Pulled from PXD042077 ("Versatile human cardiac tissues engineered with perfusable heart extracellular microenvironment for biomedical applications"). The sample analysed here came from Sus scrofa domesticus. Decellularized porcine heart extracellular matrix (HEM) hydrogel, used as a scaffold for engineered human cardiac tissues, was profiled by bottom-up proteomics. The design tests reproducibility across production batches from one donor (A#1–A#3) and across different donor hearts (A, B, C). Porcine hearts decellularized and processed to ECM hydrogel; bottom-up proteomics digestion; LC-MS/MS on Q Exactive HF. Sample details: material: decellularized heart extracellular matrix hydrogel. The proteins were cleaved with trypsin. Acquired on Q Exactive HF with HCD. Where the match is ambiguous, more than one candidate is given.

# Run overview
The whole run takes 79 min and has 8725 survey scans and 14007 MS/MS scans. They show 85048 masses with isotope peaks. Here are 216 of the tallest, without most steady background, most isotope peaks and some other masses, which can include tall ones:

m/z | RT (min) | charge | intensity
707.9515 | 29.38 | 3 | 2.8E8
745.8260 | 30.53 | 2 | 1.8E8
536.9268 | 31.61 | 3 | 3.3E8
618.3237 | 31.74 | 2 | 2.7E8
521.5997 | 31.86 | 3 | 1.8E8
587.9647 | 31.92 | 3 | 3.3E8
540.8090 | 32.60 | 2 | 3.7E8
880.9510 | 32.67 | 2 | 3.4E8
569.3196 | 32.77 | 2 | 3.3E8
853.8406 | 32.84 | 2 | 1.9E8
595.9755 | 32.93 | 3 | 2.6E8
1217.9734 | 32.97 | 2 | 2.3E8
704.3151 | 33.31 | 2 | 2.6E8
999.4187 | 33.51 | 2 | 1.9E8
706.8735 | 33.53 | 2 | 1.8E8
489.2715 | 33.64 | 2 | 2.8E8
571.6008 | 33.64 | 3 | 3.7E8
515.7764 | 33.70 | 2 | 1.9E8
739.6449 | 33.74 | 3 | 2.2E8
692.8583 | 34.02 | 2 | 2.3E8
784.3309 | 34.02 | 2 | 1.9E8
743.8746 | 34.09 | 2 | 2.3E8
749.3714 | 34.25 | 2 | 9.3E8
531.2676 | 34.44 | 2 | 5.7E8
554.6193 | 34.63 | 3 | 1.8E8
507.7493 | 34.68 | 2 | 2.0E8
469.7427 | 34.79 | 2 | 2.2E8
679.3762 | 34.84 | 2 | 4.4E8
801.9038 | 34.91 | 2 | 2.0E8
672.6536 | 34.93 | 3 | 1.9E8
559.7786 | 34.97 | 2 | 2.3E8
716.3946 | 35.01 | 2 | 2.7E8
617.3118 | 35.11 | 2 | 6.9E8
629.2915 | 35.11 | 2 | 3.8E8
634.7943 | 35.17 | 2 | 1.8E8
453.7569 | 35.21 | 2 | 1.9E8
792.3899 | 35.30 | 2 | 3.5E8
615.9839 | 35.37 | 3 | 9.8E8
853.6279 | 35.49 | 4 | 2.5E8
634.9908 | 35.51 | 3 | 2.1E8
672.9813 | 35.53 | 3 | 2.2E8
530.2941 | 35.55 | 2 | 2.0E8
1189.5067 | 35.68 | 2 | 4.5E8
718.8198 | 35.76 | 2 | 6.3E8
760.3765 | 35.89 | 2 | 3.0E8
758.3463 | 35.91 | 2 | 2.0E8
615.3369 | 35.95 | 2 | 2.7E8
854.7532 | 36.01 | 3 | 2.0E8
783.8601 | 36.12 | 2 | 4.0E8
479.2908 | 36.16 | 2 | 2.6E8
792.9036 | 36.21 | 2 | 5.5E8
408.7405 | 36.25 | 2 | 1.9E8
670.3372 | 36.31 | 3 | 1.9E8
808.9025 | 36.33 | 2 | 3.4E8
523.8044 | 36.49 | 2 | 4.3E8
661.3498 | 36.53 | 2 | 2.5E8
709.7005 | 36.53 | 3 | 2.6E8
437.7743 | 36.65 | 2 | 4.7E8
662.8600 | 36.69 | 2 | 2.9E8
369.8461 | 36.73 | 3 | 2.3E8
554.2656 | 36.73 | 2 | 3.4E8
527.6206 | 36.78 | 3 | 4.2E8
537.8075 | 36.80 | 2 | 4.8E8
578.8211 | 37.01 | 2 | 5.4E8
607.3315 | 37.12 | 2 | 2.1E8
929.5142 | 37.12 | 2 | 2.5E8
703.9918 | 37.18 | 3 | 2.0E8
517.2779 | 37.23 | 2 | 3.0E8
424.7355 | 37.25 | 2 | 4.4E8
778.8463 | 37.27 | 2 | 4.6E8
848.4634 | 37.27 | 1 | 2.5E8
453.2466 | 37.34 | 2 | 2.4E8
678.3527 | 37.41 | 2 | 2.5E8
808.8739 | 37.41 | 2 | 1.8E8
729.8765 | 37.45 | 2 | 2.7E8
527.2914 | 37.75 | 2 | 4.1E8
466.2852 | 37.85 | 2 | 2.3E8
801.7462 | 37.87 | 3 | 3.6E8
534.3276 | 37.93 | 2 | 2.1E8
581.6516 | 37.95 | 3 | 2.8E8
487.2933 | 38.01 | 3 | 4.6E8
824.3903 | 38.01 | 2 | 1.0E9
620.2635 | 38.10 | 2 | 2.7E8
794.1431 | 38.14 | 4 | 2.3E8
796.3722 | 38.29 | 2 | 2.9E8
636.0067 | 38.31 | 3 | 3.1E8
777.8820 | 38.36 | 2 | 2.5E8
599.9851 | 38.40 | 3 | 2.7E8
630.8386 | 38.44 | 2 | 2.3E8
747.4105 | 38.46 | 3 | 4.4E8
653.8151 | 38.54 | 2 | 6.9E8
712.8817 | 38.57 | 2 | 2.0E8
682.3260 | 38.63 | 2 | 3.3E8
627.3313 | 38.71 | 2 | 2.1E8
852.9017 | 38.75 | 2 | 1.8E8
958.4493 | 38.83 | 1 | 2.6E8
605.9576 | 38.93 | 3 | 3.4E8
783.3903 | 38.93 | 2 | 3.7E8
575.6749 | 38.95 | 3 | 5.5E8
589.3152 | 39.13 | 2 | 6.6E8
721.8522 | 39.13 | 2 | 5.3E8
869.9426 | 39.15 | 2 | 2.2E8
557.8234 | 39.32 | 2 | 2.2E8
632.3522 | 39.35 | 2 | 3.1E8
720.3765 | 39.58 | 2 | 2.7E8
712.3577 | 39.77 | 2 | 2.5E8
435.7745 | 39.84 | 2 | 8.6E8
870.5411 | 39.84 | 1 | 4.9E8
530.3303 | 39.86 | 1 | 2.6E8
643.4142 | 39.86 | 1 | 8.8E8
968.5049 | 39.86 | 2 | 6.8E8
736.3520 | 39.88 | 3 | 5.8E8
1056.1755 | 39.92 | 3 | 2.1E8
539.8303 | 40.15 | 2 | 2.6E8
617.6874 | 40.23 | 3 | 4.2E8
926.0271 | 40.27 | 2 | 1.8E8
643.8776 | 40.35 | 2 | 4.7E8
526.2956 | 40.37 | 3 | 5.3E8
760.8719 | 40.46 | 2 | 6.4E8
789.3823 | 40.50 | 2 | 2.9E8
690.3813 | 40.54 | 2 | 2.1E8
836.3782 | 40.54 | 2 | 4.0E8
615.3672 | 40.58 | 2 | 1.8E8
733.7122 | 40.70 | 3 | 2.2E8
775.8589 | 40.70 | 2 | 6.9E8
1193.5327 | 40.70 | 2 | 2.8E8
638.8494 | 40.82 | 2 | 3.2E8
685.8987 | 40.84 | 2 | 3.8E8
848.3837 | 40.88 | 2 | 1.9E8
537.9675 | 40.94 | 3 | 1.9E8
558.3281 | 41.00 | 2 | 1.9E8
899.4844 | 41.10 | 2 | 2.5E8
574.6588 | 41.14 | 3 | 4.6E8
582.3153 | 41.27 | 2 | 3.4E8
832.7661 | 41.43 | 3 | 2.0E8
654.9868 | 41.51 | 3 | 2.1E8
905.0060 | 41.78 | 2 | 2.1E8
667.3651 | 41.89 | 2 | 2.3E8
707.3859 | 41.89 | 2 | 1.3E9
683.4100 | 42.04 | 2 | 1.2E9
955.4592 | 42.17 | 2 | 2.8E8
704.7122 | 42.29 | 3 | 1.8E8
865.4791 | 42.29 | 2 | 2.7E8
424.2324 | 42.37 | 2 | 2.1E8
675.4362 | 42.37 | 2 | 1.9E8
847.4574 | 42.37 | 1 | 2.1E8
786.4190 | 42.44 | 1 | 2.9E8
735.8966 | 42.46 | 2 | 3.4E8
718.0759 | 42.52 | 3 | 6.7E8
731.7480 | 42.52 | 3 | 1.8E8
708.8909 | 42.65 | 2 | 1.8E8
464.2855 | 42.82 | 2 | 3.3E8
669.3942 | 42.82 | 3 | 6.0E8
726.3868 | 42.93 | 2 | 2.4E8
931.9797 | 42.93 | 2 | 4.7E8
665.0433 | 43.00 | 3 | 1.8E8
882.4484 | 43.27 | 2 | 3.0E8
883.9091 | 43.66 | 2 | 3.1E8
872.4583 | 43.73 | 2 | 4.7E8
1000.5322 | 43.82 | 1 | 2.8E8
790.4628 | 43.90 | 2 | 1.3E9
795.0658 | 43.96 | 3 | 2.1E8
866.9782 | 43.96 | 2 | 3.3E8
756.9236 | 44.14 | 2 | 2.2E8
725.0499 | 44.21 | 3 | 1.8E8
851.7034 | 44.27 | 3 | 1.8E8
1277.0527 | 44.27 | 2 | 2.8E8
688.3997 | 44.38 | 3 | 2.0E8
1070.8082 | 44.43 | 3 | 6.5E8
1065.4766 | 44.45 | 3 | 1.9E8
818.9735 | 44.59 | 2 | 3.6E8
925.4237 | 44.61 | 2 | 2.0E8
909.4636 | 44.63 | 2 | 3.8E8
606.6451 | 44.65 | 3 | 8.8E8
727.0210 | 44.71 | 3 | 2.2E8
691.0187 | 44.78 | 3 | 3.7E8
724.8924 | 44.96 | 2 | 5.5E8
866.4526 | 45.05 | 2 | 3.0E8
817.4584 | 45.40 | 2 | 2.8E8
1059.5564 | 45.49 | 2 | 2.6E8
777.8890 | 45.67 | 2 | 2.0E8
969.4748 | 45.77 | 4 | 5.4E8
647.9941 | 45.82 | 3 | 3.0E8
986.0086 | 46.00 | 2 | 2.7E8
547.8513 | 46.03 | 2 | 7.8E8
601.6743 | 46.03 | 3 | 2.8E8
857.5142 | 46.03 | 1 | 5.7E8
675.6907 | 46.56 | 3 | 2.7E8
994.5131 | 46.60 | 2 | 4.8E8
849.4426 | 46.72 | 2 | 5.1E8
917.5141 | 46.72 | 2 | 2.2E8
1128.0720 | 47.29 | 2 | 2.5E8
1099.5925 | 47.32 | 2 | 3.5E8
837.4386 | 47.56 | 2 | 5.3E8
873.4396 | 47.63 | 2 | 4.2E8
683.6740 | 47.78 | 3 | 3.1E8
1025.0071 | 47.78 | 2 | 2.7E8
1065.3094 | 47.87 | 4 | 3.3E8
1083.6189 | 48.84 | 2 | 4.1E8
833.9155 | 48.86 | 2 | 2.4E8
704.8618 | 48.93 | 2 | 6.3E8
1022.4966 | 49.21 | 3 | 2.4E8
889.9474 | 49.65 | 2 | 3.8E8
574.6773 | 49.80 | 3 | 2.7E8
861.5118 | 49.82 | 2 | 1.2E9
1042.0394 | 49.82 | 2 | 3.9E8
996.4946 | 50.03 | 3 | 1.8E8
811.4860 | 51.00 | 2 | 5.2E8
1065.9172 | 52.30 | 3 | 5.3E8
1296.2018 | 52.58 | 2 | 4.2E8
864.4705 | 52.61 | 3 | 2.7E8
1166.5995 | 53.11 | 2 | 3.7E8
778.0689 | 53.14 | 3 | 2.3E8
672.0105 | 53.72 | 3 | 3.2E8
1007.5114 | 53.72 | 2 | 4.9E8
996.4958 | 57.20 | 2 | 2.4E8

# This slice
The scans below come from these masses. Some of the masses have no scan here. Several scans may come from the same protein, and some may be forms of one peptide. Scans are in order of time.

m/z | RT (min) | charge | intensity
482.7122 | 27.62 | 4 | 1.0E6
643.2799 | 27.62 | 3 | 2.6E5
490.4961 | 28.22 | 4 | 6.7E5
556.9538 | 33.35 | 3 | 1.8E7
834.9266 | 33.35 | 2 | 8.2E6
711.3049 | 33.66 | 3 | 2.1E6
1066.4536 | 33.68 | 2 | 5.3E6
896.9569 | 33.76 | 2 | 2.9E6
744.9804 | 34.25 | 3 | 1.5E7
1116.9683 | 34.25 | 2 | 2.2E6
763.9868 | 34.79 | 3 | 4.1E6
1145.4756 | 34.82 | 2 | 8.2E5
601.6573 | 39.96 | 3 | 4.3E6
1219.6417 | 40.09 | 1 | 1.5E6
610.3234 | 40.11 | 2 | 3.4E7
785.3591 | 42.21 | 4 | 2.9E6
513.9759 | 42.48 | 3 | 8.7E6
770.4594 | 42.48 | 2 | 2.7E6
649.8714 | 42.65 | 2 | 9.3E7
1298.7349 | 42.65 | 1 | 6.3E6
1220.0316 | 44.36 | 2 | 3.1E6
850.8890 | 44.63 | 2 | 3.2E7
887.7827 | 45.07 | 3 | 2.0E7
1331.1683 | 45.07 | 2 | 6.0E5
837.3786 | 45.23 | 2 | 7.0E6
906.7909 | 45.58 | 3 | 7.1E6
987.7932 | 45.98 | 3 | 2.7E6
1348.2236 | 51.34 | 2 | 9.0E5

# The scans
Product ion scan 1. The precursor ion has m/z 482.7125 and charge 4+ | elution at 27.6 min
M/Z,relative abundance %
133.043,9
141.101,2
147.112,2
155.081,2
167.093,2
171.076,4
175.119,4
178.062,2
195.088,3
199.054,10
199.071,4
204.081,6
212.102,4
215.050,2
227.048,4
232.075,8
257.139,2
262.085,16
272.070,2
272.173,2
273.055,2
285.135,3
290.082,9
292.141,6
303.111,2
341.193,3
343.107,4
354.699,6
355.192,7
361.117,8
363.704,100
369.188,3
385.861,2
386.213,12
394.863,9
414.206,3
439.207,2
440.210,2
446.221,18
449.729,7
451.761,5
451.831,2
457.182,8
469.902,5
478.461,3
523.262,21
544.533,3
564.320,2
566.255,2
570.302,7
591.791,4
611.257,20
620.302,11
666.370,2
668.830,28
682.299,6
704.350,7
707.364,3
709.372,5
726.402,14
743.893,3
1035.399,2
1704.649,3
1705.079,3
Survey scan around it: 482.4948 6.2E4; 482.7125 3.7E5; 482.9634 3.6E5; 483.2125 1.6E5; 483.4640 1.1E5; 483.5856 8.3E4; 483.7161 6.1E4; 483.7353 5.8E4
Interpreted peaks: 175.119 y(1) +R, 386.213 y(4) +PGG, 726.402 y(7) +PSR, 363.704 y(7)(2+), 449.729 y(9)(2+) +GD, 523.262 y(10)(2+) +F, 591.791 y(11)(2+) +H, 394.863 y(11)(3+), 620.302 y(12)(2+) +G, 668.830 y(13)(2+) +P, 446.221 y(13)(3+), 704.350 y(14)(2+) +A, 469.902 y(14)(3+), 290.082 b(2) +C[+57.0215]E, 361.117 b(3) +A, 369.188 y(4)-NH3, 709.372 y(7)-NH3, 354.699 y(7)-H2O(2+), 355.192 y(7)-NH3(2+), 272.070 b(2)-H2O, 343.107 b(3)-H2O, 133.043 a(1), 262.085 a(2), 478.461 prec-NH3(4+), 155.081 int PG, 167.093 int GH-CO, 195.088 int GH, 204.081 int AC[+57.0215]-CO, 212.102 int PGG, 232.075 int AC[+57.0215], 257.139 int HF-CO, 285.135 int HF, 292.141 int PGH, 303.111 int AC[+57.0215]A, 341.193 int PSR, 439.207 int PGHF, 457.182 int HFGD, 611.257 int PGHFGD
Sequences that fit:
1) C[+57.0215]EAC[+57.0215]APGHFGDPSRPGGR, probability 0.99

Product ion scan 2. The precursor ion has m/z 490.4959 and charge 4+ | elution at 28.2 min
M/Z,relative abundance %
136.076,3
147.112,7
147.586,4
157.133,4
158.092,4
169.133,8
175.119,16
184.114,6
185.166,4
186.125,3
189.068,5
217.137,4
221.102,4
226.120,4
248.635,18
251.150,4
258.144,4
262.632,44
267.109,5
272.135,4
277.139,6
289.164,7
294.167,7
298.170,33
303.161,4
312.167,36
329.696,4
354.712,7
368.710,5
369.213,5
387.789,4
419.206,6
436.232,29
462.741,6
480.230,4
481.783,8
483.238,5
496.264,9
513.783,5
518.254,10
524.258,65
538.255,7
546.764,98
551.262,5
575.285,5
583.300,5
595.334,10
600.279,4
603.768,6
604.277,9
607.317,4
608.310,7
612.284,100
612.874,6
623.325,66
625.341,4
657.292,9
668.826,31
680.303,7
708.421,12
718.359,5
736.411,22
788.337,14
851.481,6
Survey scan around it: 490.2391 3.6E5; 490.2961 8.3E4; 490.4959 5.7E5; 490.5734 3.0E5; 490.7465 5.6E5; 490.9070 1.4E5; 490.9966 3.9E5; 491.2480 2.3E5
Interpreted peaks: 175.119 y(1) +R, 289.164 y(2) +N, 436.232 y(3) +F, 551.262 y(4) +D, 680.303 y(5) +E, 518.254 y(8)(2+) +AQR, 546.764 y(9)(2+) +G, 612.284 y(10)(2+) +M, 668.826 y(11)(2+) +L, 718.359 y(12)(2+) +V, 294.167 b(2) +HR, 147.586 b(2)(2+), 524.258 b(4) +TE, 262.632 b(4)(2+), 623.325 b(5) +V, 312.167 b(5)(2+), 736.411 b(6) +L, 368.710 b(6)(2+), 462.741 b(8)(2+) +MG, 158.092 y(1)-NH3, 272.135 y(2)-NH3, 419.206 y(3)-NH3, 538.255 y(9)-NH3(2+), 603.768 y(10)-NH3(2+), 277.139 b(2)-NH3, 303.161 b(5)-H2O(2+), 496.264 a(4), 595.334 a(5), 189.068 int MG
Sequences that fit:
1) HRTEVLMGAQREDFNR, probability 0.99

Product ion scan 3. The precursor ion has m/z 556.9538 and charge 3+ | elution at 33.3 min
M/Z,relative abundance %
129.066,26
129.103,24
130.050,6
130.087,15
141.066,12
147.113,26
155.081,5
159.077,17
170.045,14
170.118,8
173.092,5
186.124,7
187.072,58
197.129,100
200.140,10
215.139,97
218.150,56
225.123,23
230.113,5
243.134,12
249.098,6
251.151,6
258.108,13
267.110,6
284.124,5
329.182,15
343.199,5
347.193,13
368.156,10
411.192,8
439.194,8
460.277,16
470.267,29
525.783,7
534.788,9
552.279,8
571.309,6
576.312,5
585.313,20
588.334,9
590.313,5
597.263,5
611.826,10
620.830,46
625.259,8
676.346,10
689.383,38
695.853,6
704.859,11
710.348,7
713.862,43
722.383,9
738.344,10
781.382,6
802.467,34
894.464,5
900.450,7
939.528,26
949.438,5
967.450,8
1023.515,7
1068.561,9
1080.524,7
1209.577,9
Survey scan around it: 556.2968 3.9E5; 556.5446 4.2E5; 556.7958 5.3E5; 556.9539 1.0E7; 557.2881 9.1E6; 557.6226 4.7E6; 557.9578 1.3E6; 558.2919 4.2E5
Interpreted peaks: 147.113 y(1) +K, 218.150 y(2) +A, 347.193 y(3) +E, 460.277 y(4) +L, 588.334 y(5) +Q, 689.383 y(6) +T, 802.467 y(7) +L, 939.528 y(8) +H, 470.267 y(8)(2+), 1068.561 y(9) +E, 534.788 y(9)(2+), 585.313 y(10)(2+) +T, 620.830 y(11)(2+) +A, 713.862 y(13)(2+) +GE, 243.134 b(2) +EI, 1209.577 b(11), 129.103 y(1)-H2O, 130.087 y(1)-NH3, 200.140 y(2)-H2O, 329.182 y(3)-H2O, 571.309 y(5)-NH3, 525.783 y(9)-H2O(2+), 576.312 y(10)-H2O(2+), 611.826 y(11)-H2O(2+), 676.346 y(12)-H2O(2+), 704.859 y(13)-H2O(2+), 225.123 b(2)-H2O, 411.192 b(4)-H2O, 215.139 a(2), 155.081 int AT-H2O, 159.077 int GE-CO, 173.092 int AT, 187.072 int GE, 230.113 int TQ, 249.098 int EH-H2O, 251.151 int HL, 258.108 int GEA, 267.110 int EH, 343.199 int LTQ, 368.156 int TEH, 439.194 int ATEH
Sequences that fit:
1) EIGEATEHLTQLEAK, probability 0.99

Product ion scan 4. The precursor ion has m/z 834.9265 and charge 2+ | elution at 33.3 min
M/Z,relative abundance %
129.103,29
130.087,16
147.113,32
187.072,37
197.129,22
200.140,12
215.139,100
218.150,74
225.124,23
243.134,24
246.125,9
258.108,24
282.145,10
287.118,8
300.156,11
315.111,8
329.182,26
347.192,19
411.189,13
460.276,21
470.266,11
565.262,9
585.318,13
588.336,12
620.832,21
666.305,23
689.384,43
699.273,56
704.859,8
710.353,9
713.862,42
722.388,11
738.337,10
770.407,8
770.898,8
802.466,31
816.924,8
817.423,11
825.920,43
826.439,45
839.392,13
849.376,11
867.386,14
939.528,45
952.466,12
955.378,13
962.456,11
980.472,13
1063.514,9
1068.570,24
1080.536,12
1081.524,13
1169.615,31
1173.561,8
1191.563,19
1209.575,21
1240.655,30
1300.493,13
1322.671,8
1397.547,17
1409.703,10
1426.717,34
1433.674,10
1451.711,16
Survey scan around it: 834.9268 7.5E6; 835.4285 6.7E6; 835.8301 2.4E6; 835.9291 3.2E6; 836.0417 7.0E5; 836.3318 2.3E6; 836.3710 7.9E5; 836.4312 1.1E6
The same neutral mass as scan 3, in a different charge state and at about the same time. Shared peaks include that scan's y(6), y(7), y(8), y(8)(2+), y(9), y(10)(2+), y(11)(2+) and y(13)(2+).
Interpreted peaks: 147.113 y(1) +K, 218.150 y(2) +A, 347.192 y(3) +E, 460.276 y(4) +L, 588.336 y(5) +Q, 689.384 y(6) +T, 802.466 y(7) +L, 939.528 y(8) +H, 470.266 y(8)(2+), 1068.570 y(9) +E, 1169.615 y(10) +T, 585.318 y(10)(2+), 1240.655 y(11) +A, 620.832 y(11)(2+), 1426.717 y(13) +GE, 713.862 y(13)(2+), 770.407 y(14)(2+) +I, 243.134 b(2) +EI, 300.156 b(3) +G, 867.386 b(8), 980.472 b(9) +L, 1081.524 b(10) +T, 1209.575 b(11) +Q, 1322.671 b(12) +L, 1451.711 b(13) +E, 129.103 y(1)-H2O, 130.087 y(1)-NH3, 200.140 y(2)-H2O, 329.182 y(3)-H2O, 1409.703 y(13)-NH3, 704.859 y(13)-H2O(2+), 225.124 b(2)-H2O, 282.145 b(3)-H2O, 411.189 b(4)-H2O, 849.376 b(8)-H2O, 962.456 b(9)-H2O, 1063.514 b(10)-H2O, 1191.563 b(11)-H2O, 215.139 a(2), 839.392 a(8), 825.920 prec-H2O(2+), 187.072 int GE, 258.108 int GEA
Sequences that fit:
1) EIGEATEHLTQLEAK, probability 0.99
Looks chimeric with: SWPGC[+57.0215]QEC[+57.0215]PAC[+57.0215]YR/2 at m/z 835.83, with 666.305 y(5), 955.378 y(7), 1300.493 y(10), 1397.547 y(11)

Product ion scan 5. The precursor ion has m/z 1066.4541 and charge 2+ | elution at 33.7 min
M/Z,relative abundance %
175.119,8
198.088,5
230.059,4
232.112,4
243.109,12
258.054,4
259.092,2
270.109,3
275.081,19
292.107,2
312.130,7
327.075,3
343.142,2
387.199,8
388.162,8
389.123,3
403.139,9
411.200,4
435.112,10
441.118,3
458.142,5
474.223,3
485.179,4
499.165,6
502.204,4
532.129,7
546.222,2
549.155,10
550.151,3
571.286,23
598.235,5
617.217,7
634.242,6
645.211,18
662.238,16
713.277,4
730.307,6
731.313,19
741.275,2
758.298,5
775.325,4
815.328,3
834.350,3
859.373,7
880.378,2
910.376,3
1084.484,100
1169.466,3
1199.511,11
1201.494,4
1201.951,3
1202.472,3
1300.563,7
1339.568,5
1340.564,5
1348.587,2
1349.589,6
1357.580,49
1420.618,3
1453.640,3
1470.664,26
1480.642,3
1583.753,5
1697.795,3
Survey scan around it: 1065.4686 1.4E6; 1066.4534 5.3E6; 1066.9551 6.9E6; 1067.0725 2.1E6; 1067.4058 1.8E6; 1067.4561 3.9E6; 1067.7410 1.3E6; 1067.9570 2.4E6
Interpreted peaks: 175.119 y(1) +R, 387.199 y(3) +PD, 571.286 y(5) +PS, 731.313 y(6) +C[+57.0215], 859.373 y(7) +Q, 1084.484 y(9) +PQ, 1199.511 y(10) +D, 1300.563 y(11) +T, 1357.580 y(12) +G, 1470.664 y(13) +L, 1583.753 y(14) +L, 1697.795 y(15) +N, 275.081 b(2) +C[+57.0215]N, 435.112 b(3) +C[+57.0215], 549.155 b(4) +N, 662.238 b(5) +L, 775.325 b(6) +L, 1339.568 y(12)-H2O, 1340.564 y(12)-NH3, 1453.640 y(13)-NH3, 258.054 b(2)-NH3, 532.129 b(4)-NH3, 645.211 b(5)-NH3, 758.298 b(6)-NH3, 634.242 a(5), 388.162 int C[+57.0215]NL, 389.123 int NC[+57.0215]N
Sequences that fit:
1) C[+57.0215]NC[+57.0215]NLLGTDPQQC[+57.0215]PSPDR, probability 0.99

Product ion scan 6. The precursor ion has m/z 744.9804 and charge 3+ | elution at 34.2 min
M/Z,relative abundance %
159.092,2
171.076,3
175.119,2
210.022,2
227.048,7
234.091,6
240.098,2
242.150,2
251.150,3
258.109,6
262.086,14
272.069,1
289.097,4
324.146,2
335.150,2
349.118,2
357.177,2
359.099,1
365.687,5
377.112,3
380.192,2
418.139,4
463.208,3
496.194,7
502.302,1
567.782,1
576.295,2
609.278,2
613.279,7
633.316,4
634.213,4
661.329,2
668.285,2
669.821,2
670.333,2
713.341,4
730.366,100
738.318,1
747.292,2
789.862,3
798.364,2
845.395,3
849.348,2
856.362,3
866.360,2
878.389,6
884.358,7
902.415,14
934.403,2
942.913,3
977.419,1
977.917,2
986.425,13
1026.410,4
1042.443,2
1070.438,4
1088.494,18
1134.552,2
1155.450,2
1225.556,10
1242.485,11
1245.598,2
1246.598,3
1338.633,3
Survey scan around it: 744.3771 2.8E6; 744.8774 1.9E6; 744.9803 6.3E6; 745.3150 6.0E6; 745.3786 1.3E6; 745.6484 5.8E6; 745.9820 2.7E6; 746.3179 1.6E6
Interpreted peaks: 175.119 y(1) +R, 335.150 y(2) +C[+57.0215], 463.208 y(3) +Q, 576.295 y(4) +L, 633.316 y(5) +G, 730.366 y(6) +P, 365.687 y(6)(2+), 845.395 y(7) +D, 902.415 y(8) +G, 1088.494 y(9) +W, 1225.556 y(10) +H, 613.279 y(10)(2+), 1338.633 y(11) +L, 669.821 y(11)(2+), 878.389 y(14)(2+) +C[+57.0215]QE, 942.913 y(15)(2+) +E, 986.425 y(16)(2+) +S, 262.086 b(2) +TC[+57.0215], 349.118 b(3) +S, 713.341 y(6)-NH3, 357.177 y(6)-NH3(2+), 789.862 y(13)-NH3(2+), 934.403 y(15)-NH3(2+), 977.419 y(16)-H2O(2+), 977.917 y(16)-NH3(2+), 234.091 a(2), 240.098 int QE-H2O, 242.150 int LQ, 251.150 int LH, 258.109 int QE, 289.097 int C[+57.0215]Q, 324.146 int HW, 359.099 int C[+57.0215]SE-H2O, 377.112 int C[+57.0215]SE, 380.192 int ELH, 418.139 int EC[+57.0215]Q, 496.194 int HWGD, 159.092 imm. W
Sequences that fit:
1) TC[+57.0215]SEC[+57.0215]QELHWGDPGLQC[+57.0215]R, probability 0.99

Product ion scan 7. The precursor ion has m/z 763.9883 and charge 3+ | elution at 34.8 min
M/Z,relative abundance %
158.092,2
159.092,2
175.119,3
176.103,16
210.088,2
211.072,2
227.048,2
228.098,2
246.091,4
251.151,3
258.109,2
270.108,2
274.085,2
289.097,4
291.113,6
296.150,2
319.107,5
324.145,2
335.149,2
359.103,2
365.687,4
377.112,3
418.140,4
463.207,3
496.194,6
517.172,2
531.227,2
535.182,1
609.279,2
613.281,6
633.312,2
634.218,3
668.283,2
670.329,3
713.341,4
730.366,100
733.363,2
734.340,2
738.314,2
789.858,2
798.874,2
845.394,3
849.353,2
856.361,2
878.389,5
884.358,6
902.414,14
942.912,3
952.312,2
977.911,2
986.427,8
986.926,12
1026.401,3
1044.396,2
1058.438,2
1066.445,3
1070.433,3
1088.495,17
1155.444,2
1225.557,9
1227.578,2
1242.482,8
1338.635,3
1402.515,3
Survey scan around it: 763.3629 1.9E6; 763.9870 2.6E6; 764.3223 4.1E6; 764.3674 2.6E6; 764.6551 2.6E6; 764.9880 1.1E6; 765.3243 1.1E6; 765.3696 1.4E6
Compared with scan 6, the neutral mass is about 57.02 Da heavier. Shared peaks include scan 6's y(8), y(9), y(10), y(10)(2+), y(11), y(14)(2+), y(15)(2+) and y(16)(2+). Moved by the same mass: that scan's b(2) to 319.107.
Interpreted peaks: 175.119 y(1) +R, 335.149 y(2) +C[+57.0215], 463.207 y(3) +Q, 633.312 y(5) +GL, 730.366 y(6) +P, 365.687 y(6)(2+), 845.394 y(7) +D, 902.414 y(8) +G, 1088.495 y(9) +W, 1225.557 y(10) +H, 613.281 y(10)(2+), 1338.635 y(11) +L, 734.340 y(12)(2+) +E, 878.389 y(14)(2+) +C[+57.0215]Q, 942.912 y(15)(2+) +E, 986.427 y(16)(2+) +S, 1066.445 y(17)(2+) +C[+57.0215], 319.107 b(2) +[+57.0215]-TC[+57.0215], 535.182 b(4) +SE, 952.312 b(7) +C[+57.0215]QE, 158.092 y(1)-NH3, 713.341 y(6)-NH3, 789.858 y(13)-NH3(2+), 977.911 y(16)-NH3(2+), 517.172 b(4)-H2O, 291.113 a(2), 251.151 int LH, 258.109 int QE, 270.108 int GDP, 289.097 int C[+57.0215]Q, 296.150 int HW-CO, 324.145 int HW, 359.103 int C[+57.0215]SE-H2O, 377.112 int C[+57.0215]SE, 418.140 int EC[+57.0215]Q, 496.194 int HWGD, 531.227 int C[+57.0215]QEL, 159.092 imm. W, 986.926 y(16)(2+) 13C
Sequences that fit:
1) [+57.0215]-TC[+57.0215]SEC[+57.0215]QELHWGDPGLQC[+57.0215]R, probability 0.85

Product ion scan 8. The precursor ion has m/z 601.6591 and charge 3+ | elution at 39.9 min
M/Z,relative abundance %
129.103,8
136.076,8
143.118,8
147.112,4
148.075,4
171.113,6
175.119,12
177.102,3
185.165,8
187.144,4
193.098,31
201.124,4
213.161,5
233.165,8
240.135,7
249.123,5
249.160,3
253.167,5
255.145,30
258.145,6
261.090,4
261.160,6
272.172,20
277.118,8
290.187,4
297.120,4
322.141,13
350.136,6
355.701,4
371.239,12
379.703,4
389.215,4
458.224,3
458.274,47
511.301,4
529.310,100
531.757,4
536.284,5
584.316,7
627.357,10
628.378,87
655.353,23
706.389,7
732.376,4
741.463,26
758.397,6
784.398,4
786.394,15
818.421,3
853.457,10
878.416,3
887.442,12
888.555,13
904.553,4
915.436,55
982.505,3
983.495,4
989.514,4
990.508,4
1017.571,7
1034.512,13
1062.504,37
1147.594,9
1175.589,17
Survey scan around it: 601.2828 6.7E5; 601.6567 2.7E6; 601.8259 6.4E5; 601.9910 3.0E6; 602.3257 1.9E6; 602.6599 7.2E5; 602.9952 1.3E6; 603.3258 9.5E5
Interpreted peaks: 175.119 y(1) +R, 272.172 y(2) +P, 371.239 y(3) +V, 458.274 y(4) +S, 529.310 y(5) +A, 628.378 y(6) +V, 741.463 y(7) +L, 1017.571 y(9) +EF, 584.316 b(5), 655.353 b(6) +A, 786.394 b(7) +M, 915.436 b(8) +E, 458.224 b(8)(2+), 1062.504 b(9) +F, 531.757 b(9)(2+), 1175.589 b(10) +L, 255.145 y(2)-NH3, 511.301 y(5)-H2O, 253.167 b(2)-NH3, 627.357 a(6), 758.397 a(7), 887.442 a(8), 1034.512 a(9), 1147.594 a(10), 143.118 int VA-CO, 171.113 int VA, 185.165 int LV-CO, 213.161 int LV, 233.165 int FL-CO, 240.135 int VAS-H2O, 249.123 int EF-CO, 258.145 int VAS, 261.090 int ME, 261.160 int FL, 277.118 int EF
Sequences that fit:
1) LREGQAMEFLVASVPR, probability 0.99

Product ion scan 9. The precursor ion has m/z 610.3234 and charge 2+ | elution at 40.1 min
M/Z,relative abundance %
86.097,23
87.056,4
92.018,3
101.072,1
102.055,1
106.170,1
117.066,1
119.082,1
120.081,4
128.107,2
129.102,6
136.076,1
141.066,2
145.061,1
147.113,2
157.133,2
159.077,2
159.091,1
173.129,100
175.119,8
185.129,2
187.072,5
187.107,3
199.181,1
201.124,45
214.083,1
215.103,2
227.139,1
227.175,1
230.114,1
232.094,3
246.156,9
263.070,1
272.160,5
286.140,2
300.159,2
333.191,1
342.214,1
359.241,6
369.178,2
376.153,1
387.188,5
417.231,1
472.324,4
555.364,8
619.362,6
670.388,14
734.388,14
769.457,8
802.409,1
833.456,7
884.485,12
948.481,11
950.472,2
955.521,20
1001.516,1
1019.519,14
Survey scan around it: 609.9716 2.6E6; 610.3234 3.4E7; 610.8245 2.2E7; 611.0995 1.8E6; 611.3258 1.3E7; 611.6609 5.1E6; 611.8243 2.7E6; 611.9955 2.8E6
Interpreted peaks: 175.119 y(1) +R, 246.156 y(2) +A, 359.241 y(3) +L, 472.324 y(4) +I, 619.362 y(5) +M[+15.9949], 734.388 y(6) +D, 833.456 y(7) +V, 417.231 y(7)(2+), 948.481 y(8) +D, 1019.519 y(9) +A, 201.124 b(2) +SL, 272.160 b(3) +A, 387.188 b(4) +D, 342.214 y(3)-NH3, 555.364 y(5)-CH4SO, 670.388 y(6)-CH4SO, 769.457 y(7)-CH4SO, 884.485 y(8)-CH4SO, 955.521 y(9)-CH4SO, 1001.516 y(9)-H2O, 369.178 b(4)-H2O, 173.129 a(2), 157.133 int LA-CO, 159.077 int AD-CO, 185.129 int LA, 187.072 int AD, 187.107 int DV-CO, 199.181 int IL-CO, 215.103 int DV, 227.175 int IL, 263.070 int DM[+15.9949], 286.140 int ADV, 376.153 int DM[+15.9949]I, 86.097 imm. L/I
Sequences that fit:
1) SLADVDM[+15.9949]ILAR, probability 0.99

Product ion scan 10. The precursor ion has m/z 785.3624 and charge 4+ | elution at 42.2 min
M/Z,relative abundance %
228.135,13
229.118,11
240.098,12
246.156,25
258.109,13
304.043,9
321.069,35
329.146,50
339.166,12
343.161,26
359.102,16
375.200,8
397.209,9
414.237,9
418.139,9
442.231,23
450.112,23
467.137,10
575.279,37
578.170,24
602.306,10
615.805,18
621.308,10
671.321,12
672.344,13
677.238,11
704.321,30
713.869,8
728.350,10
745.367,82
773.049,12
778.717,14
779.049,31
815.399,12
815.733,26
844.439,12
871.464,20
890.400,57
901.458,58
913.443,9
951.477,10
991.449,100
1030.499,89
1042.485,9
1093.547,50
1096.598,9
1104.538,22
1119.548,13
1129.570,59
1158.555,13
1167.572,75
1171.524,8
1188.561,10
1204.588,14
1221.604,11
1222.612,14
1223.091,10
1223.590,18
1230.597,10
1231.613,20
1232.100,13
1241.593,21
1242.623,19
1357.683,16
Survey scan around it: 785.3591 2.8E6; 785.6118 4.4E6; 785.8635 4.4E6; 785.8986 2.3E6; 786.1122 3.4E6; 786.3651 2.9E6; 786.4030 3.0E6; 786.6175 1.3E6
Interpreted peaks: 246.156 y(2) +AR, 375.200 y(3) +E, 575.279 y(5) +AE, 704.321 y(6) +E, 890.400 y(7) +W, 991.449 y(8) +T, 1104.538 y(9) +L, 1241.593 y(10) +H, 1167.572 y(19)(2+), 778.717 y(19)(3+), 321.069 b(2) +C[+57.0215]C[+57.0215], 450.112 b(3) +E, 578.170 b(4) +Q, 677.238 b(5) +V, 1223.590 y(10)-H2O, 1158.555 y(19)-H2O(2+), 1223.091 y(20)-NH3(2+), 418.139 int C[+57.0215]EQ, 779.049 y(19)(3+) 13C
Sequences that fit:
1) C[+57.0215]C[+57.0215]EQVQPGYFRPFLDHLTWEAEEAR, probability 0.99
Looks chimeric with: VNDLVEGVPYYFR/2 at m/z 785.91, with 329.146 b(3), 442.231 b(4), 745.367 y(5), 844.439 y(6), 901.458 y(7), 1030.499 y(8), 1129.570 y(9), 1357.683 y(11)

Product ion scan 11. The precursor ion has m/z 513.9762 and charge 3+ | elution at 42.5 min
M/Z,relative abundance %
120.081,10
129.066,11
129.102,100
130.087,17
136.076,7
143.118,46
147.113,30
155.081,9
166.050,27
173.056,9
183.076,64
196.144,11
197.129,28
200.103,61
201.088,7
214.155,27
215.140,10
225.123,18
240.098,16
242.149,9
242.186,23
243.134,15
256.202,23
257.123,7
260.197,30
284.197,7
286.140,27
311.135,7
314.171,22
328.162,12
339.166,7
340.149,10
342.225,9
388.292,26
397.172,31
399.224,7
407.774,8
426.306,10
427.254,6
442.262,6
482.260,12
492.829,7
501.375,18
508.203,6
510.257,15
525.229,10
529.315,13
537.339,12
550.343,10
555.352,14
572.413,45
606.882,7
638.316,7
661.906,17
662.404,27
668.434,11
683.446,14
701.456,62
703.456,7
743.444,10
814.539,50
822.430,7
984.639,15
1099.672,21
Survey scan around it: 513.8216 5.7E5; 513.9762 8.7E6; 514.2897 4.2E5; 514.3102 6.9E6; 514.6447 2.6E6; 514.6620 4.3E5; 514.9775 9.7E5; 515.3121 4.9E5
Interpreted peaks: 147.113 y(1) +K, 260.197 y(2) +L, 388.292 y(3) +K, 501.375 y(4) +L, 572.413 y(5) +A, 701.456 y(6) +E, 814.539 y(7) +L, 407.774 y(7)(2+), 984.639 y(9) +GL, 492.829 y(9)(2+), 1099.672 y(10) +D, 550.343 y(10)(2+), 606.882 y(11)(2+) +L, 200.103 b(2) +AQ, 328.162 b(3) +Q, 129.102 y(1)-H2O, 130.087 y(1)-NH3, 242.186 y(2)-H2O, 683.446 y(6)-H2O, 342.225 y(6)-H2O(2+), 661.906 y(12)-H2O(2+), 662.404 y(12)-NH3(2+), 183.076 b(2)-NH3, 311.135 b(3)-NH3, 822.430 b(8)-NH3, 173.056 int DG, 201.088 int EA, 214.155 int QL-CO, 215.140 int LE-CO, 225.123 int LE-H2O, 242.149 int QL, 243.134 int LE, 257.123 int QQ, 284.197 int GLL, 286.140 int LDG, 314.171 int LEA, 399.224 int LDGL, 426.306 int ALKL, 427.254 int LLEA
Sequences that fit:
1) AQQLDGLLEALKLK, probability 0.99

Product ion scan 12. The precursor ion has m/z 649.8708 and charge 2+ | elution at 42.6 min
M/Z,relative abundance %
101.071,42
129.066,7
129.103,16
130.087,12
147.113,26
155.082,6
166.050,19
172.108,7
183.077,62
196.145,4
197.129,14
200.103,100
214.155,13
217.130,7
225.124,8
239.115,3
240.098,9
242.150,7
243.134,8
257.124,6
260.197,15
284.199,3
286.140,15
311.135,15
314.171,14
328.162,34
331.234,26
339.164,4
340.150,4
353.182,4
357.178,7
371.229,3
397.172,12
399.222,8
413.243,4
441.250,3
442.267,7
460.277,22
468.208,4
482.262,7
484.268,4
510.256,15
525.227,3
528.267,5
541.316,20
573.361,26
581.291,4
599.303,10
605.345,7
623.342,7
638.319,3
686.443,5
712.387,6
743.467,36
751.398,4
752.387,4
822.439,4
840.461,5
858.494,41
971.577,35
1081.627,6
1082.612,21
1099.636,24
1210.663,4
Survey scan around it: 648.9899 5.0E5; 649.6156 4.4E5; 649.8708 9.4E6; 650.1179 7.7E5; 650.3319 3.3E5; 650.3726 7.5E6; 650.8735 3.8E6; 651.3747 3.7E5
Compared with scan 11, the neutral mass is about 241.18 Da lighter. Recurring here: that scan's b(2), b(3), y(1) and y(2). Moved by the same mass: that scan's y(5) to 331.234 (y(3) here), y(6) to 460.277 (y(4) here), y(7) to 573.361 (y(5) here), y(9) to 743.467 (y(7) here), y(10) to 858.494 (y(8) here).
Interpreted peaks: 147.113 y(1) +K, 260.197 y(2) +L, 331.234 y(3) +A, 460.277 y(4) +E, 573.361 y(5) +L, 686.443 y(6) +L, 743.467 y(7) +G, 858.494 y(8) +D, 971.577 y(9) +L, 1099.636 y(10) +Q, 200.103 b(2) +AQ, 328.162 b(3) +Q, 441.250 b(4) +L, 129.103 y(1)-H2O, 130.087 y(1)-NH3, 442.267 y(4)-H2O, 1081.627 y(10)-H2O, 1082.612 y(10)-NH3, 541.316 y(10)-H2O(2+), 1210.663 y(11)-NH3, 605.345 y(11)-H2O(2+), 183.077 b(2)-NH3, 311.135 b(3)-NH3, 822.439 b(8)-NH3, 172.108 a(2), 214.155 int QL-CO, 225.124 int LE-H2O, 242.150 int QL, 243.134 int LE, 257.124 int QQ, 284.199 int GLL, 286.140 int LDG, 314.171 int LEA, 357.178 int QLD, 399.222 int LDGL, 413.243 int GLLE, 101.071 imm. Q
Sequences that fit:
1) AQQLDGLLEALK, probability 0.99

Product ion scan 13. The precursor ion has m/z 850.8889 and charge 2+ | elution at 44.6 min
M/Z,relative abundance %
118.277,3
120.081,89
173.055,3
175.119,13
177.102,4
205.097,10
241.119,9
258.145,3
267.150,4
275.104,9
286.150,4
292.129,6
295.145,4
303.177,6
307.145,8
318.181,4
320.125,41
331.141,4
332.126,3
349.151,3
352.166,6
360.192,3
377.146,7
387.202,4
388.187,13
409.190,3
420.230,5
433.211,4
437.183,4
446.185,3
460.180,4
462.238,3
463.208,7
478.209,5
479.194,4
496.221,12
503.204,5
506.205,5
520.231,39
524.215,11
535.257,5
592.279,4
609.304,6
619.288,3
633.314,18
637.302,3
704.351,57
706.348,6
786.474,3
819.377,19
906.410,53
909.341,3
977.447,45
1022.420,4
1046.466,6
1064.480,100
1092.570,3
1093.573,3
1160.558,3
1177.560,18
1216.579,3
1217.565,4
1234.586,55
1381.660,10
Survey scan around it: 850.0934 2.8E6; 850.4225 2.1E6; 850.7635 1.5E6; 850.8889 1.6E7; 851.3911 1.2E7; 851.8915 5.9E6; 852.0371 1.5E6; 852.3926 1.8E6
Interpreted peaks: 175.119 y(1) +R, 303.177 y(2) +Q, 463.208 y(3) +C[+57.0215], 520.231 y(4) +G, 633.314 y(5) +L, 704.351 y(6) +A, 819.377 y(7) +D, 906.410 y(8) +S, 977.447 y(9) +A, 1064.480 y(10) +S, 1177.560 y(11) +L, 1234.586 y(12) +G, 1381.660 y(13) +F, 173.055 b(2) +DG, 320.125 b(3) +F, 524.215 b(5) +FG, 637.302 b(6) +L, 286.150 y(2)-NH3, 446.185 y(3)-NH3, 503.204 y(4)-NH3, 1046.466 y(10)-H2O, 1216.579 y(12)-H2O, 1217.565 y(12)-NH3, 506.205 b(5)-H2O, 619.288 b(6)-H2O, 292.129 a(3), 496.221 a(5), 609.304 a(6), 177.102 int GF-CO, 205.097 int GF, 258.145 int GLS, 267.150 int FF-CO, 295.145 int FF, 318.181 int FGL, 331.141 int LGC[+57.0215], 352.166 int GFF, 409.190 int GFFG, 120.081 imm. F
Sequences that fit:
1) DGFFGLSASDALGC[+57.0215]QR, probability 0.99

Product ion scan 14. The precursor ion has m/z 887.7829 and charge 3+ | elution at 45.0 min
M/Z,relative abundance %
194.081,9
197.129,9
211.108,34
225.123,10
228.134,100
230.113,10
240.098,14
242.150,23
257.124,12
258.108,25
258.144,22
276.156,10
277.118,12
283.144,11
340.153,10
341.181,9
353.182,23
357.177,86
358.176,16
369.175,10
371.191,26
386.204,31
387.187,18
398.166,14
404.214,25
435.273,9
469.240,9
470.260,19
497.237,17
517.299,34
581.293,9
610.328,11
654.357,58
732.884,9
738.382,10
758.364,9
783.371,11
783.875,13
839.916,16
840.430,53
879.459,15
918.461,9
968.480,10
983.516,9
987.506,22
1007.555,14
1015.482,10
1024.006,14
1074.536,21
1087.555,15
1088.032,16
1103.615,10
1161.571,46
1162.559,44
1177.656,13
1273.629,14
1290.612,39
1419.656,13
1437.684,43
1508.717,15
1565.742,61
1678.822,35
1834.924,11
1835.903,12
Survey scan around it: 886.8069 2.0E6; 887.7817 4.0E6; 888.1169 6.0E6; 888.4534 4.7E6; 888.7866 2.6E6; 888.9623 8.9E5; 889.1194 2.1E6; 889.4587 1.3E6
Interpreted peaks: 276.156 y(2) +EK, 404.214 y(3) +Q, 517.299 y(4) +I, 654.357 y(5) +H, 840.430 y(6) +W, 987.506 y(7) +F, 1074.536 y(8) +S, 1161.571 y(9) +S, 581.293 y(9)(2+), 1290.612 y(10) +E, 1437.684 y(11) +F, 1508.717 y(12) +A, 1565.742 y(13) +G, 783.371 y(13)(2+), 1678.822 y(14) +L, 839.916 y(14)(2+), 1834.924 y(16) +GV, 968.480 y(17)(2+) +T, 228.134 b(2) +VQ, 357.177 b(3) +E, 470.260 b(4) +L, 983.516 b(9), 258.144 y(2)-H2O, 386.204 y(3)-H2O, 387.187 y(3)-NH3, 1024.006 y(18)-NH3(2+), 1088.032 y(19)-NH3(2+), 211.108 b(2)-NH3, 340.153 b(3)-NH3, 230.113 int QT, 240.098 int QE-H2O, 242.150 int LQ, 257.124 int QQ, 258.108 int QE, 277.118 int FE, 353.182 int QEL-H2O, 371.191 int QEL, 783.875 y(13)(2+) 13C
Sequences that fit:
1) VQELQQTGVLGAFESSFWHIQEK, probability 0.99

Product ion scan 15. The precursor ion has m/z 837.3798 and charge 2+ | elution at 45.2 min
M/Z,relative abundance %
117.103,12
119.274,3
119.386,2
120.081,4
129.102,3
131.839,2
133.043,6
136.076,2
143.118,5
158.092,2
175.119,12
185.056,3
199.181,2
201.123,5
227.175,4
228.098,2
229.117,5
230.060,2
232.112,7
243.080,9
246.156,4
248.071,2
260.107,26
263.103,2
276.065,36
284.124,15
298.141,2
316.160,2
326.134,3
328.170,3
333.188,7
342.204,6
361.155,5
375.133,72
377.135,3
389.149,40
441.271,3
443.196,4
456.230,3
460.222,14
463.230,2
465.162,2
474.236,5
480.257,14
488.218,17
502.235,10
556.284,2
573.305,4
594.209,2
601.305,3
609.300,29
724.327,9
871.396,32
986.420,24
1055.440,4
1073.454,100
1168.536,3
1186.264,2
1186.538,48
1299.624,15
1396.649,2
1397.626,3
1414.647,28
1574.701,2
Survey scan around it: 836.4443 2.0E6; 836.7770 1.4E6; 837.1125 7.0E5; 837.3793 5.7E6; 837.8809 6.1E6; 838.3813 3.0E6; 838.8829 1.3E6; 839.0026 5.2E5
Interpreted peaks: 175.119 y(1) +R, 246.156 y(2) +A, 333.188 y(3) +S, 480.257 y(4) +F, 609.300 y(5) +E, 724.327 y(6) +D, 871.396 y(7) +F, 986.420 y(8) +D, 1073.454 y(9) +S, 1186.538 y(10) +L, 1299.624 y(11) +L, 1414.647 y(12) +D, 260.107 b(2) +VC[+57.0215], 375.133 b(3) +D, 488.218 b(4) +L, 601.305 b(5) +L, 158.092 y(1)-NH3, 316.160 y(3)-NH3, 463.230 y(4)-NH3, 1055.440 y(9)-H2O, 1168.536 y(10)-H2O, 1396.649 y(12)-H2O, 1397.626 y(12)-NH3, 232.112 a(2), 460.222 a(4), 573.305 a(5), 199.181 int LL-CO, 201.123 int LS, 227.175 int LL, 229.117 int DL, 248.071 int C[+57.0215]D-CO, 263.103 int DF, 276.065 int C[+57.0215]D, 342.204 int DLL, 389.149 int C[+57.0215]DL, 465.162 int SDFD, 502.235 int C[+57.0215]DLL, 120.081 imm. F, 133.043 imm. C(cam)
Sequences that fit:
1) VC[+57.0215]DLLSDFDEFSAR, probability 0.99

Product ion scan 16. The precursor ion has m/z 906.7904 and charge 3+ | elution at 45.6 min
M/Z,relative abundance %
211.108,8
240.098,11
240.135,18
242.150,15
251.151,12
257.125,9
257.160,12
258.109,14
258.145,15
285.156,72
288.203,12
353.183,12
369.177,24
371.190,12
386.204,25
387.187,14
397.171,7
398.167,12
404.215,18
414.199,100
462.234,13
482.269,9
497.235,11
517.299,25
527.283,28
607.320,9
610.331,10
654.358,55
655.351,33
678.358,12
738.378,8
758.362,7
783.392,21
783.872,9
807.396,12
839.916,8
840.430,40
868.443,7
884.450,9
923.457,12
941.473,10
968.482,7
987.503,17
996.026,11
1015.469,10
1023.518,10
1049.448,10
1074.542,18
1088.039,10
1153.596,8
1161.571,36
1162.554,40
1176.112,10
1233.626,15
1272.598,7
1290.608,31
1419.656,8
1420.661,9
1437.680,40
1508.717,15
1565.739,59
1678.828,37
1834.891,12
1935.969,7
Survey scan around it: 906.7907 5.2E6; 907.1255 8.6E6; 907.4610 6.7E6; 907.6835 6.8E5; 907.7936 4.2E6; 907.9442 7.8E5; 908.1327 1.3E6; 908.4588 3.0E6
Compared with scan 14, the neutral mass is about 57.02 Da heavier. The peaks in common include that scan's y(9), y(10), y(11), y(12), y(13), y(14), y(14)(2+) and y(17)(2+). Shifted by that mass: that scan's b(2) to 285.156, b(3) to 414.199, b(4) to 527.283.
Interpreted peaks: 404.215 y(3) +QEK, 517.299 y(4) +I, 654.358 y(5) +H, 840.430 y(6) +W, 987.503 y(7) +F, 1074.542 y(8) +S, 1161.571 y(9) +S, 1290.608 y(10) +E, 1437.680 y(11) +F, 1508.717 y(12) +A, 1565.739 y(13) +G, 1678.828 y(14) +L, 839.916 y(14)(2+), 1935.969 y(17) +TGV, 968.482 y(17)(2+), 285.156 b(2) +[+57.0215]-VQ, 414.199 b(3) +E, 527.283 b(4) +L, 783.392 b(6) +QQ, 884.450 b(7) +T, 941.473 b(8) +G, 258.145 y(2)-H2O, 387.187 y(3)-NH3, 1272.598 y(10)-H2O, 1419.656 y(11)-H2O, 1420.661 y(11)-NH3, 1088.039 y(19)-NH3(2+), 397.171 b(3)-NH3, 923.457 b(8)-H2O, 1023.518 b(9)-NH3, 257.160 a(2), 386.204 a(3), 240.098 int QE-H2O, 242.150 int LQ, 251.151 int HI, 257.125 int QQ, 258.109 int QE, 353.183 int QEL-H2O, 371.190 int QEL
Sequences that fit:
1) [+57.0215]-VQELQQTGVLGAFESSFWHIQEK, probability 0.75

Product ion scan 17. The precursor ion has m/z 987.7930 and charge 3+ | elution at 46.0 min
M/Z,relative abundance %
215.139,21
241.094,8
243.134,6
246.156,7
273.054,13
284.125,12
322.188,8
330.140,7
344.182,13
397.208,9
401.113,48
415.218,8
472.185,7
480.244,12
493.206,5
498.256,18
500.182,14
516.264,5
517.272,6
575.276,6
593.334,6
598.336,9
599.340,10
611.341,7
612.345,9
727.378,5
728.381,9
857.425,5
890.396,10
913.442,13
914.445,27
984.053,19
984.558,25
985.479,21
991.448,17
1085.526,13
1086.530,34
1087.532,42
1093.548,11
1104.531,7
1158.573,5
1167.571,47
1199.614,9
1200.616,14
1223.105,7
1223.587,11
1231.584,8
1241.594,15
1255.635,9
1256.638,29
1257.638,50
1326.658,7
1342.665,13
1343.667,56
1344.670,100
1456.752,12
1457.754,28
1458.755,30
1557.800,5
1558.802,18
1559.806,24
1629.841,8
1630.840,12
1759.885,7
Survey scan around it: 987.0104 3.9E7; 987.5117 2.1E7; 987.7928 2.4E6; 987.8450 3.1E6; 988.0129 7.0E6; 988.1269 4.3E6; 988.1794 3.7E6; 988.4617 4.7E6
Interpreted peaks: 246.156 y(2) +AR, 575.276 y(5) +AEE, 890.396 y(7) +WE, 991.448 y(8) +T, 1104.531 y(9) +L, 1241.594 y(10) +H, 857.425 y(14)(2+), 1167.571 y(19)(2+), 1231.584 y(20)(2+) +Q, 273.054 b(2) +C[+39.9949]E, 401.113 b(3) +Q, 500.182 b(4) +V, 1086.530 y(9)-H2O, 1223.587 y(10)-H2O, 1158.573 y(19)-H2O(2+), 472.185 a(4), 1087.532 y(9)-H2O 13C
Sequences that fit:
1) C[+39.9949]EQVQPGYFRPFLDHLTWEAEEAR, probability 0.40

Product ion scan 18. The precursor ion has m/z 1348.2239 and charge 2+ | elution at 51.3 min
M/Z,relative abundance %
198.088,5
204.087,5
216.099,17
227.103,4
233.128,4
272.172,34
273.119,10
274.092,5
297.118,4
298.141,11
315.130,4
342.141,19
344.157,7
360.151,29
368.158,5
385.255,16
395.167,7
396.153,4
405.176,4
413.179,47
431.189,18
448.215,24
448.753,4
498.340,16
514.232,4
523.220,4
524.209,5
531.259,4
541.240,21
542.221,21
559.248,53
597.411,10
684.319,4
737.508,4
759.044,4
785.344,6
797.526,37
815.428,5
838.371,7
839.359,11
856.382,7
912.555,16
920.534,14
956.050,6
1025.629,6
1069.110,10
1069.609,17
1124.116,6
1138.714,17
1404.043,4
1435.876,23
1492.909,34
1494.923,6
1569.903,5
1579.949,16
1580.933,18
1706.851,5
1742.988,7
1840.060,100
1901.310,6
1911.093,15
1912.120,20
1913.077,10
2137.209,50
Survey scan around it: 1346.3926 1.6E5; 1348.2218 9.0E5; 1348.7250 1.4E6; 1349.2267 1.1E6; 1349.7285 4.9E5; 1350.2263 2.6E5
Interpreted peaks: 272.172 y(2) +PR, 385.255 y(3) +L, 498.340 y(4) +L, 597.411 y(5) +V, 797.526 y(7) +SL, 912.555 y(8) +D, 1025.629 y(9) +I, 1138.714 y(10) +L, 1435.876 y(13) +PSL, 1492.909 y(14) +G, 1579.949 y(15) +S, 1742.988 y(16) +Y, 1840.060 y(17) +P, 920.534 y(17)(2+), 1911.093 y(18) +A, 956.050 y(18)(2+), 2137.209 y(20) +PE, 1069.110 y(20)(2+), 216.099 b(2) +[+57.0215]-TG, 273.119 b(3) +G, 360.151 b(4) +S, 431.189 b(5) +A, 559.248 b(6) +Q, 785.344 b(8) +PE, 856.382 b(9) +A, 1124.116 y(21)-H2O(2+), 198.088 b(2)-H2O, 342.141 b(4)-H2O, 413.179 b(5)-H2O, 541.240 b(6)-H2O, 542.221 b(6)-NH3, 838.371 b(9)-H2O, 839.359 b(9)-NH3, 227.103 int PE, 298.141 int PEA, 344.157 int GSAQ, 405.176 int PYSG, 1069.609 y(20)(2+) 13C
Sequences that fit:
1) [+57.0215]-TGGSAQPEAPYSGPSLLIDSLVLLPR, probability 0.70

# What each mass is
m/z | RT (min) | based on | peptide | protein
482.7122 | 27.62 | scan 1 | C[+57.0215]EAC[+57.0215]APGHFGDPSRPGGR | Laminin subunit beta 2 (A0A8D1VWC1)
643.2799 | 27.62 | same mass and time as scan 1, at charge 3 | C[+57.0215]EAC[+57.0215]APGHFGDPSRPGGR | Laminin subunit beta 2 (A0A8D1VWC1)
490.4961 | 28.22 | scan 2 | HRTEVLMGAQREDFNR | Laminin subunit beta 2 (A0A8D1VWC1)
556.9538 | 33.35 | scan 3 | EIGEATEHLTQLEAK | Laminin subunit beta 2 (A0A8D1VWC1)
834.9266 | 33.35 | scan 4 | EIGEATEHLTQLEAK | Laminin subunit beta 2 (A0A8D1VWC1)
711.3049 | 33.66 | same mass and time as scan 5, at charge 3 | C[+57.0215]NC[+57.0215]NLLGTDPQQC[+57.0215]PSPDR | Laminin subunit beta 2 (A0A8D1VWC1)
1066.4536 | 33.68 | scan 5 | C[+57.0215]NC[+57.0215]NLLGTDPQQC[+57.0215]PSPDR | Laminin subunit beta 2 (A0A8D1VWC1)
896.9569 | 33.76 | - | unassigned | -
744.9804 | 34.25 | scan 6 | TC[+57.0215]SEC[+57.0215]QELHWGDPGLQC[+57.0215]R | Laminin subunit beta 2 (A0A8D1VWC1)
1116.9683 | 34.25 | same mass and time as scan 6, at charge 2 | TC[+57.0215]SEC[+57.0215]QELHWGDPGLQC[+57.0215]R | Laminin subunit beta 2 (A0A8D1VWC1)
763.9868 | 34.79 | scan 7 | [+57.0215]-TC[+57.0215]SEC[+57.0215]QELHWGDPGLQC[+57.0215]R | Laminin subunit beta 2 (A0A8D1VWC1)
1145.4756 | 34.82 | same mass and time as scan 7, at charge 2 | [+57.0215]-TC[+57.0215]SEC[+57.0215]QELHWGDPGLQC[+57.0215]R | Laminin subunit beta 2 (A0A8D1VWC1)
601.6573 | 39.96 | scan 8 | LREGQAMEFLVASVPR | Laminin subunit beta 2 (A0A8D1VWC1)
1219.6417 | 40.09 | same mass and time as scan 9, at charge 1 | SLADVDM[+15.9949]ILAR | Laminin subunit beta 2 (A0A8D1VWC1)
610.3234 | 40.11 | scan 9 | SLADVDM[+15.9949]ILAR | Laminin subunit beta 2 (A0A8D1VWC1)
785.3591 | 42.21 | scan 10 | C[+57.0215]C[+57.0215]EQVQPGYFRPFLDHLTWEAEEAR | a variant or close relative of Laminin subunit beta 2 (A0A8D1VWC1)
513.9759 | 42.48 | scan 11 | AQQLDGLLEALKLK | Laminin subunit beta 2 (A0A8D1VWC1)
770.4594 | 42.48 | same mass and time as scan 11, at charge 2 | AQQLDGLLEALKLK | Laminin subunit beta 2 (A0A8D1VWC1)
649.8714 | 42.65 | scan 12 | AQQLDGLLEALK | Laminin subunit beta 2 (A0A8D1VWC1)
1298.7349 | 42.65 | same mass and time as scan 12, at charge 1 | AQQLDGLLEALK | Laminin subunit beta 2 (A0A8D1VWC1)
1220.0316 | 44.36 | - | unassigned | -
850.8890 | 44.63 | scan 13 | DGFFGLSASDALGC[+57.0215]QR | Laminin subunit beta 2 (A0A8D1VWC1)
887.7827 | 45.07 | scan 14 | VQELQQTGVLGAFESSFWHIQEK | Laminin subunit beta 2 (A0A8D1VWC1)
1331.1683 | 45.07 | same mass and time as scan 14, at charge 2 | VQELQQTGVLGAFESSFWHIQEK | Laminin subunit beta 2 (A0A8D1VWC1)
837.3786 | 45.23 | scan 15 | VC[+57.0215]DLLSDFDEFSAR | ADSSL1
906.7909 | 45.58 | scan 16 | [+57.0215]-VQELQQTGVLGAFESSFWHIQEK (uncertain) | Laminin subunit beta 2 (A0A8D1VWC1), if the peptide is right
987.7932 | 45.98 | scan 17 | C[+39.9949]EQVQPGYFRPFLDHLTWEAEEAR (only a guess) | Laminin subunit beta 2 (A0A8D1VWC1), if the peptide is right
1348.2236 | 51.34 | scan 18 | [+57.0215]-TGGSAQPEAPYSGPSLLIDSLVLLPR (uncertain) | Laminin subunit beta 2 (A0A8D1VWC1), if the peptide is right

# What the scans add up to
- Scans 1, 2, 3, 4, 5, 6, 7, 8, 9, 10, 11, 12, 13 and 14: 12 peptides of Laminin subunit beta 2 (A0A8D1VWC1) or of its close relatives. Scans 16, 17 and 18 may belong here too.